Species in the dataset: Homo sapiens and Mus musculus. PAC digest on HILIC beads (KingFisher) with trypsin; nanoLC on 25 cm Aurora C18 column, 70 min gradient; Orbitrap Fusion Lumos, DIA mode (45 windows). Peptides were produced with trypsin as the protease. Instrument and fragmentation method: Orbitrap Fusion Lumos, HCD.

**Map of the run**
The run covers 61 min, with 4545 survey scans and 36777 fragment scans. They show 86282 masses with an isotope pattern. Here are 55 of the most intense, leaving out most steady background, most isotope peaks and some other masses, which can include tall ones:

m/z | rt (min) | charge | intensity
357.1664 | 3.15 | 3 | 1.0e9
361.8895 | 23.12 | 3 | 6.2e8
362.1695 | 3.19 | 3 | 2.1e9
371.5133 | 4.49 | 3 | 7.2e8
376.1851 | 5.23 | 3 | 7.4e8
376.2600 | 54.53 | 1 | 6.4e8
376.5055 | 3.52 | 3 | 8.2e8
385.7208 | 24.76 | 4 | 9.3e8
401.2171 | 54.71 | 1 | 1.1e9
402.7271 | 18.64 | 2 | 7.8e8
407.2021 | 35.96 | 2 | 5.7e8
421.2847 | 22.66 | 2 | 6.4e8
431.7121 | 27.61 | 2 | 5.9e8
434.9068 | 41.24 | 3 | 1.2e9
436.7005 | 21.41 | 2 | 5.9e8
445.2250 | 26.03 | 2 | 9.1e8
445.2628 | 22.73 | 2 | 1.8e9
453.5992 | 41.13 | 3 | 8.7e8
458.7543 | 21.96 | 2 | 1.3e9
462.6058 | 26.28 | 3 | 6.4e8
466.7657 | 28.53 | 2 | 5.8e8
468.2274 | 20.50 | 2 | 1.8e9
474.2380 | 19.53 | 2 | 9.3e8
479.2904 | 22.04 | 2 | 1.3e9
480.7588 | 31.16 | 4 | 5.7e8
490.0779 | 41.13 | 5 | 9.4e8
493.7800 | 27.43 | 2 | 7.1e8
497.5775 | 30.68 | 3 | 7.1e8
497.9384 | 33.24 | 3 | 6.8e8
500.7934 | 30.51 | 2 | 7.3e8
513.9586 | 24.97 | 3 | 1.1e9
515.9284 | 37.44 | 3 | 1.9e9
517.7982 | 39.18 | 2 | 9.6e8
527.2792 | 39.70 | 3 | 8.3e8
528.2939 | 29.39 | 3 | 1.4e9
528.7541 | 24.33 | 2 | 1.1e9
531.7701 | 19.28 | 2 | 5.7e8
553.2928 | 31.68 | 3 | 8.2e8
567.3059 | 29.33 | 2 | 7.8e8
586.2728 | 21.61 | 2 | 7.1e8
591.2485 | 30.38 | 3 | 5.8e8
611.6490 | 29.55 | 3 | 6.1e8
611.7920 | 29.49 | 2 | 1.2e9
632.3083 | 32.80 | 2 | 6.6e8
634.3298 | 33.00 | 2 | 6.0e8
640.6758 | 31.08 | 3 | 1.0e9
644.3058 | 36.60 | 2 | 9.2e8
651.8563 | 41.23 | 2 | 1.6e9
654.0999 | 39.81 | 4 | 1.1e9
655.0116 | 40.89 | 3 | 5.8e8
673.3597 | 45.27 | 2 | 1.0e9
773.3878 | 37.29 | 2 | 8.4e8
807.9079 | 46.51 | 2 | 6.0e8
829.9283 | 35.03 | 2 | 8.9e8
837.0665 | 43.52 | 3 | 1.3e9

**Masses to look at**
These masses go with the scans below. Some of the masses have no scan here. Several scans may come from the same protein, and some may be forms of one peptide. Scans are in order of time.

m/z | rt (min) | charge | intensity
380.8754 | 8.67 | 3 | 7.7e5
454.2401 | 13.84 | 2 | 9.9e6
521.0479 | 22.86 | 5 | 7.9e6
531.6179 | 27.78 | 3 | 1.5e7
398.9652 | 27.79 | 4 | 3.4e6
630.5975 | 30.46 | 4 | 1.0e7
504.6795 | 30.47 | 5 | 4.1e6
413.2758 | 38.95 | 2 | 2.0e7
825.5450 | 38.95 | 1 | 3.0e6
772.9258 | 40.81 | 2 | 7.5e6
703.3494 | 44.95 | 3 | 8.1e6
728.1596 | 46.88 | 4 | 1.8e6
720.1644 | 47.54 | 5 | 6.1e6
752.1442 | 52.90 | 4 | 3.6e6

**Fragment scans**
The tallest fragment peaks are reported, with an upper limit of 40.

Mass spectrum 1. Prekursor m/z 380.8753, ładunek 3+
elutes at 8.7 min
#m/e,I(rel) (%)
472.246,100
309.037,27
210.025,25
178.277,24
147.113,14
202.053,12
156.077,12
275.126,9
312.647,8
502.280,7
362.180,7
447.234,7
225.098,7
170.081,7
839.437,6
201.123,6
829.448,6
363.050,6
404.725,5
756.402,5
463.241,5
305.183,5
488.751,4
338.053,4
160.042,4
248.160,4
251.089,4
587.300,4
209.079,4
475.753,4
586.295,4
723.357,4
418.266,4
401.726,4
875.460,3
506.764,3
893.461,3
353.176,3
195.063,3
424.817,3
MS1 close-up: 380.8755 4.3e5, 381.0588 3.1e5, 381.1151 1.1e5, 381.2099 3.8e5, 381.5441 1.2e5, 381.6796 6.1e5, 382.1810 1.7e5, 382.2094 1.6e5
Proposed peptides:
#1 HSQDRVIGTK (0.99)
Protein: DDB1- and CUL4-associated factor 1 (DCAF1, Q9Y4B6)
Explained peaks: y1 at 147.113 | y2 at 248.160 | y3 at 305.183 | y4 at 418.266 | y9^2 at 502.280 | b2 at 225.098 | b5^2 at 312.647 | b6 at 723.357 | b6^2 at 362.180 | b8 at 893.461 | b8^2 at 447.234 | y4-17^2 at 201.123 | b6-18^2 at 353.176 | b9-18^2 at 488.751

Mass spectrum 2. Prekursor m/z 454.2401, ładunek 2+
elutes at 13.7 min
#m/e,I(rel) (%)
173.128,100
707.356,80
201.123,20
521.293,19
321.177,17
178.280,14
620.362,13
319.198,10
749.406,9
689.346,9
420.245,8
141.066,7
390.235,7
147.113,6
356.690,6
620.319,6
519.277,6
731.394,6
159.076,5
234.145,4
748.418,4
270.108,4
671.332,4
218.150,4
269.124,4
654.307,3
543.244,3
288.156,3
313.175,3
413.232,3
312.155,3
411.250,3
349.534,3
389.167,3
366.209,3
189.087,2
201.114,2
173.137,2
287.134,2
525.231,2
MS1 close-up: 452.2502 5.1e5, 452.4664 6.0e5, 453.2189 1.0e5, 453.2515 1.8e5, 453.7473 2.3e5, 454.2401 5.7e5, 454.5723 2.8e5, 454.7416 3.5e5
Proposed peptides: none found

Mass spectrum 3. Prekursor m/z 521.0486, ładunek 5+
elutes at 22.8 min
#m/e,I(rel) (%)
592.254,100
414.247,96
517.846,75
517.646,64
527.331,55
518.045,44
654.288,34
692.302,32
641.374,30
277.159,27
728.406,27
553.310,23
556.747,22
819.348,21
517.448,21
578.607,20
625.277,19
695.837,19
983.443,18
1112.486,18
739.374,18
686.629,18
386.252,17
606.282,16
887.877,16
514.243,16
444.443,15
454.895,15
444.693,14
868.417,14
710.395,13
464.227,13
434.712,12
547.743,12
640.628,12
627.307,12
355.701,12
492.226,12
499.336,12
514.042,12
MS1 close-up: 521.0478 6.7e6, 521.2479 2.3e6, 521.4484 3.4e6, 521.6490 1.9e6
Proposed peptides:
#1 RVSALNSVHC[+57.0215]EHVEDEGESRYK (0.99)
Protein: Acetyl-CoA carboxylase 1 (ACACA, Q13085)
Explained peaks: y4 at 553.310 | y4^2 at 277.159 | y6 at 739.374 | y7 at 868.417 | y7^2 at 434.712 | y8 at 983.443 | y8^2 at 492.226 | y9 at 1112.486 | y9^2 at 556.747 | y10^2 at 606.282 | y13^2 at 819.348 | y14^2 at 887.877 | y14^3 at 592.254 | y15^3 at 625.277 | y16^3 at 654.288 | y17^3 at 692.302 | b4 at 414.247 | b5 at 527.331 | b6 at 641.374 | b7 at 728.406 | b11^2 at 627.307 | b12^2 at 695.837 | b12^3 at 464.227 | b15^3 at 578.607 | b17^3 at 640.628 | y9-18^2 at 547.743 | b7-18 at 710.395 | b7-18^2 at 355.701 | a4 at 386.252 | a5 at 499.336 | parent-18^5 at 517.448 | parent-17^5 at 517.646 | parent-17^5+i at 517.846 | parent-17^5+2i at 518.045

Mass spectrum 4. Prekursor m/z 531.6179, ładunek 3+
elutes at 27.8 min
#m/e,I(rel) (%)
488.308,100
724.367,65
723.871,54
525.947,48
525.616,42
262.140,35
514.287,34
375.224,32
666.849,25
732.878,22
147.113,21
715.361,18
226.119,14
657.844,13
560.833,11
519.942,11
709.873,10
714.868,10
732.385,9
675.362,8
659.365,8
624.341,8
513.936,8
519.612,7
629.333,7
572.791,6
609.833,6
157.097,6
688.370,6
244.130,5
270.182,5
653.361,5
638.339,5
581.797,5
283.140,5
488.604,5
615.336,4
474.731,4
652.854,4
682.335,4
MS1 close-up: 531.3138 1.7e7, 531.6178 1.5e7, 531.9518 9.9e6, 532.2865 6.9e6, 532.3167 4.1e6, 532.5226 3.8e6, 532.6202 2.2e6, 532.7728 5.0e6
Proposed peptides:
#1 EEVDRYRITIGNK (0.99)
Protein: Acetyl-CoA carboxylase 1 (ACACA, Q13085)
Explained peaks: y1 at 147.113 | y9^2 at 560.833 | y12^3 at 488.604 | b7^2 at 474.731 | b9^2 at 581.797 | b10^2 at 638.339 | b11^2 at 666.849 | b12^2 at 723.871 | y2-17 at 244.130 | y10-17^2 at 609.833 | y11-17^2 at 659.365 | b9-18^2 at 572.791 | b10-18^2 at 629.333 | b11-18^2 at 657.844 | b12-18^2 at 714.868 | b12-17^2 at 715.361 | parent-18^3 at 525.616 | parent-17^3 at 525.947 | b12^2+i at 724.367

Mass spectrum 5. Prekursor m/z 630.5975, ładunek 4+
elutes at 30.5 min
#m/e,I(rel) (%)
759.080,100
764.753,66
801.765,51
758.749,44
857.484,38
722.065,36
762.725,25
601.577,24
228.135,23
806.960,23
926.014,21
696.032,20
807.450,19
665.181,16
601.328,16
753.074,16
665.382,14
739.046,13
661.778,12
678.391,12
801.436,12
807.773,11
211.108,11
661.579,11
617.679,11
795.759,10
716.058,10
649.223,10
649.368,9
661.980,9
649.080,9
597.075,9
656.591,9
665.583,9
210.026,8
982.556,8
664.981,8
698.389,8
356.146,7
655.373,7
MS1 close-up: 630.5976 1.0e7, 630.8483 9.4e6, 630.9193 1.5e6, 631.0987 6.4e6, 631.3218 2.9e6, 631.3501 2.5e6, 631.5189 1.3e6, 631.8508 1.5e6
Proposed peptides:
#1 VQQAELHTGSLPRIQSTALRGEK (0.90)
Protein: Acetyl-CoA carboxylase 1 (ACACA, Q13085)
Explained peaks: y12^2 at 678.391 | y15^2 at 806.960 | y16^2 at 857.484 | y17^2 at 926.014 | y17^3 at 617.679 | y18^2 at 982.556 | y18^3 at 655.373 | y19^3 at 698.389 | y20^3 at 722.065 | y21^3 at 764.753 | b2 at 228.135 | b2-17 at 211.108

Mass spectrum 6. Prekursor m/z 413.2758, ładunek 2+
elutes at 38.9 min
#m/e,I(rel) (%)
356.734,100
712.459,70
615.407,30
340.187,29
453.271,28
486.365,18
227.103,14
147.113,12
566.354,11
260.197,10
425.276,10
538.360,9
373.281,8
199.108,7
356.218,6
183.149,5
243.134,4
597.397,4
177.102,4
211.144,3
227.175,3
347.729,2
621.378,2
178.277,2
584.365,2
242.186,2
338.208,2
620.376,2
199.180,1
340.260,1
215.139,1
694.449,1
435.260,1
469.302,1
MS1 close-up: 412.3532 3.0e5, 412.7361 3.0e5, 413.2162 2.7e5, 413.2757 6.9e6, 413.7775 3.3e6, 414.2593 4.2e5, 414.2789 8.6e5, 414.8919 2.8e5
Proposed peptides:
#1 LPELLLK (0.99)
Protein: Acetyl-CoA carboxylase 1 (ACACA, Q13085) (or a close relative)
Explained peaks: y1 at 147.113 | y2 at 260.197 | y3 at 373.281 | y4 at 486.365 | y5 at 615.407 | y6 at 712.459 | y6^2 at 356.734 | b2 at 211.144 | b3 at 340.187 | b4 at 453.271 | b5 at 566.354 | y2-18 at 242.186 | y5-18 at 597.397 | y6-18 at 694.449 | y6-18^2 at 347.729 | b4-18 at 435.260 | a2 at 183.149 | a4 at 425.276 | a5 at 538.360 | PE-28 internal at 199.108 | LL-28 internal at 199.180 | EL-28 internal at 215.139 | PE internal at 227.103 | LL internal at 227.175 | EL internal at 243.134 | ELL-18 internal at 338.208 | LLL internal at 340.260 | ELL internal at 356.218 | ELLL internal at 469.302

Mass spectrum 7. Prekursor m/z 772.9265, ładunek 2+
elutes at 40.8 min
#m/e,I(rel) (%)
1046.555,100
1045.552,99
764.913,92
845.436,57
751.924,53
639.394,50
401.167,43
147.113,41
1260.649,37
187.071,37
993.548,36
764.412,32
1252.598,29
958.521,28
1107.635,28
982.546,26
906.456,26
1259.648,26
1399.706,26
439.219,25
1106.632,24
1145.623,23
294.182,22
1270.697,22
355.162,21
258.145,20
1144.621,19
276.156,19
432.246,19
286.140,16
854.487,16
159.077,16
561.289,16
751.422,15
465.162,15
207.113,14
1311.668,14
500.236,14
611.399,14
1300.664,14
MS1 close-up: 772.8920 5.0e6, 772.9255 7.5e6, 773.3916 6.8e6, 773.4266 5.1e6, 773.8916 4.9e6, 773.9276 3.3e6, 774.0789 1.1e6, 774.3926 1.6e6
Proposed peptides:
#1 [+43.0058]-RILNVPQELYEK (0.30)
Protein: Acetyl-CoA carboxylase 1 (ACACA, Q13085), if the peptide is right
Explained peaks: y1 at 147.113 | y2 at 276.156 | y3 at 439.219 | y7 at 906.456 | b5 at 639.394 | b8 at 993.548 | b9 at 1106.632 | y2-18 at 258.145 | a5 at 611.399 | parent-17^2 at 764.412 | PQE internal at 355.162 | b9+i at 1107.635

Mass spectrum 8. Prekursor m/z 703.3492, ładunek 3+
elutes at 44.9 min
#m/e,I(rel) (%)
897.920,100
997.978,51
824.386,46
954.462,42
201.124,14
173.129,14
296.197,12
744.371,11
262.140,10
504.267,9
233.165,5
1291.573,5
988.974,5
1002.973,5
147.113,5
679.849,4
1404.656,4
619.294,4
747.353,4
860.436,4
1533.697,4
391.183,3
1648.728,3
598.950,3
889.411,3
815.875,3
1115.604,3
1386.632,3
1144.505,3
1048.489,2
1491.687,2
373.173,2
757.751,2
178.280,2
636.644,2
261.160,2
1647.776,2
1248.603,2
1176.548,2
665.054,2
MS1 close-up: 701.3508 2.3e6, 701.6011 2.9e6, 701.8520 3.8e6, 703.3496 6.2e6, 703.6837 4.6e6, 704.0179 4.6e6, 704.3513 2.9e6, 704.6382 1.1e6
Proposed peptides:
#1 LSIFC[+57.0215]EQDRVLQDLEDK (0.99)
Protein: Pleckstrin homology domain-containing family A member 7 (PLEKHA7, Q6IQ23)
Explained peaks: y1 at 147.113 | y2 at 262.140 | y3 at 391.183 | y4 at 504.267 | y5 at 619.294 | y6 at 747.353 | y7 at 860.436 | y9 at 1115.604 | y11^2 at 679.849 | y12^2 at 744.371 | y13 at 1647.776 | y13^2 at 824.386 | y14^2 at 897.920 | y14^3 at 598.950 | y15^2 at 954.462 | y15^3 at 636.644 | y16^2 at 997.978 | b2 at 201.124 | b10 at 1248.603 | y3-18 at 373.173 | y13-17^2 at 815.875 | y14-17^2 at 889.411 | y16-18^2 at 988.974 | b3-18 at 296.197 | a2 at 173.129 | IF-28 internal at 233.165 | IF internal at 261.160

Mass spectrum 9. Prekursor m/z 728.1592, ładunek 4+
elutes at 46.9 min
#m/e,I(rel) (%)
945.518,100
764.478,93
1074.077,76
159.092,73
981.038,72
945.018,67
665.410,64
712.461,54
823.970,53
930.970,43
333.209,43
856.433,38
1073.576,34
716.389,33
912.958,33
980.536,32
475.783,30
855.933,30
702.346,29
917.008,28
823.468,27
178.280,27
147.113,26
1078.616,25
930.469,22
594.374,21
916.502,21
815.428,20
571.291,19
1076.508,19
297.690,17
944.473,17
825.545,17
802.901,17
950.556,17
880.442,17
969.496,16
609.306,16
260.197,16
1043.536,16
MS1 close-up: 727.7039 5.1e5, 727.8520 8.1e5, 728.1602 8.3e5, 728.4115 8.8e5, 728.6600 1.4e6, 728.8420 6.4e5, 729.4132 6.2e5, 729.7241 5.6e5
Against scan 6, the neutral mass is about 2084.07 Da heavier. Shared peaks include that scan's y1, y2 and y6.
Proposed peptides:
#1 RIPVQAVWAGWGHASENPKLPELLLK (0.99)
Protein: Acetyl-CoA carboxylase 1 (ACACA, Q13085)
Explained peaks: y1 at 147.113 | y2 at 260.197 | y6 at 712.461 | y7 at 825.545 | y15^2 at 823.468 | y16^2 at 916.502 | y17^2 at 945.018 | y18^2 at 980.536 | y19^2 at 1073.576 | b5 at 594.374 | b5^2 at 297.690 | b6 at 665.410 | b6^2 at 333.209 | b7 at 764.478 | b8 at 950.556 | b8^2 at 475.783 | b10 at 1078.616 | b17^2 at 930.469 | immonium W at 159.092 | y15^2+i at 823.970 | y16^2+i at 917.008 | b17^2+i at 930.970 | y17^2+i at 945.518 | y18^2+i at 981.038 | y19^2+i at 1074.077

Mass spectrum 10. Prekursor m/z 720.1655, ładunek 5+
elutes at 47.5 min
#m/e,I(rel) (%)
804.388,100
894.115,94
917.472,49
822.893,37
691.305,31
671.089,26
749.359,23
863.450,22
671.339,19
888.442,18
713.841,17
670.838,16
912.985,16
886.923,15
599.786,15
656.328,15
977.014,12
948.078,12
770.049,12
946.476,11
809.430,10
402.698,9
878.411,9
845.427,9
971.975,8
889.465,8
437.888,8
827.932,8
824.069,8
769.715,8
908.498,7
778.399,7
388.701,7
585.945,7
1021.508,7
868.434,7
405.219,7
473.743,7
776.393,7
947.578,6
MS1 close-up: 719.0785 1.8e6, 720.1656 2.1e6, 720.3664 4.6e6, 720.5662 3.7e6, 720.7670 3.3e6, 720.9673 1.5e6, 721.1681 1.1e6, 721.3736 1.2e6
Proposed peptides:
#1 EREEFLIPIYHQVAVQFADLHDTPGRMQEK (0.99)
Protein: Acetyl-CoA carboxylase 1 (ACACA, Q13085)
Explained peaks: y7 at 845.427 | y8 at 946.476 | y8^2 at 473.743 | y10^2 at 599.786 | y11^2 at 656.328 | y11^3 at 437.888 | y12^2 at 713.841 | y13^2 at 749.359 | y14^2 at 822.893 | y15^2 at 886.923 | y17^2 at 971.975 | y18^2 at 1021.508 | y20^3 at 769.715 | y21^3 at 824.069 | y23^3 at 894.115 | b5 at 691.305 | b6 at 804.388 | b6^2 at 402.698 | b7 at 917.472 | b12^2 at 778.399 | b13^2 at 827.932 | b14^2 at 863.450 | b15^2 at 912.985 | b16^2 at 977.014 | y15-17^2 at 878.411 | a6 at 776.393 | y20^3+i at 770.049

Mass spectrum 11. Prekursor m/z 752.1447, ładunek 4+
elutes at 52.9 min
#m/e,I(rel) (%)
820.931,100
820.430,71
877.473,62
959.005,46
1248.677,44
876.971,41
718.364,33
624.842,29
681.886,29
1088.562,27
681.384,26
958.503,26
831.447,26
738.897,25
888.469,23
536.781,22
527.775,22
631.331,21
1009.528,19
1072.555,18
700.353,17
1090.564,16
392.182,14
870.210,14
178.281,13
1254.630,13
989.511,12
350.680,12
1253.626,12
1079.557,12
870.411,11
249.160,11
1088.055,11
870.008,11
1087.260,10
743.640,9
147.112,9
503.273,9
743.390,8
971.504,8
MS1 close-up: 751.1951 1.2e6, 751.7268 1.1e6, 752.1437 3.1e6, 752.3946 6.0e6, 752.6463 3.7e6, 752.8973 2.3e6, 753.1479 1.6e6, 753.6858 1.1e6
Proposed peptides:
#1 RFQAQSLGTTYIYDIPEMFRQSLIK (0.99)
Protein: Acetyl-CoA carboxylase 1 (ACACA, Q13085)
Explained peaks: y1 at 147.112 | y10 at 1248.677 | y10^2 at 624.842 | y11^2 at 681.384 | y12^2 at 738.897 | y13^2 at 820.430 | y14^2 at 876.971 | y15^2 at 958.503 | y18^2 at 1088.055 | b4 at 503.273 | b5 at 631.331 | b6 at 718.364 | b7 at 831.447 | b8 at 888.469 | b9 at 989.511 | b10 at 1090.564 | b11 at 1253.626 | y18-17^2 at 1079.557 | b6-18 at 700.353 | b6-18^2 at 350.680 | b9-18 at 971.504 | b10-18 at 1072.555 | b10-18^2 at 536.781 | IYD internal at 392.182 | y11^2+i at 681.886 | y13^2+i at 820.931 | y14^2+i at 877.473 | y15^2+i at 959.005 | y18^2+i at 1088.562 | b11+i at 1254.630

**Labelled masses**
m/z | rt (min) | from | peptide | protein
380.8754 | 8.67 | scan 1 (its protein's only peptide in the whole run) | HSQDRVIGTK | DCAF1 (rests on one peptide)
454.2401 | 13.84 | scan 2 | unlabelled | -
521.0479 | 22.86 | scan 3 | RVSALNSVHC[+57.0215]EHVEDEGESRYK | ACACA
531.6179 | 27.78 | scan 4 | EEVDRYRITIGNK | ACACA
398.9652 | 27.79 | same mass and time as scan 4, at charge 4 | EEVDRYRITIGNK | ACACA
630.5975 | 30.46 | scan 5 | VQQAELHTGSLPRIQSTALRGEK | ACACA
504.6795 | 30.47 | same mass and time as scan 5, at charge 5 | VQQAELHTGSLPRIQSTALRGEK | ACACA
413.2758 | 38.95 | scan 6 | LPELLLK | ACACA (or a close relative)
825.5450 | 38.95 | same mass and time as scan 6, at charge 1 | LPELLLK | ACACA (or a close relative)
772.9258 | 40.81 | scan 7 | [+43.0058]-RILNVPQELYEK (only a guess) | ACACA, if the peptide is right
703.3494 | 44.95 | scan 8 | LSIFC[+57.0215]EQDRVLQDLEDK | PLEKHA7
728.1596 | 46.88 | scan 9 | RIPVQAVWAGWGHASENPKLPELLLK | ACACA
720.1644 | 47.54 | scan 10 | EREEFLIPIYHQVAVQFADLHDTPGRMQEK | ACACA
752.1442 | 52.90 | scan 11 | RFQAQSLGTTYIYDIPEMFRQSLIK | ACACA

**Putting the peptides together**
- Scans 3, 4, 5, 6, 9, 10 and 11: 7 peptides of Acetyl-CoA carboxylase 1 (ACACA, Q13085). These scans cover residues 199-224, 729-741, 826-848, 1587-1611, 1760-1781 and 2170-2199 of its 2346 residues. 1 of the peptides could also come from a close relative. Scan 7 may belong here too.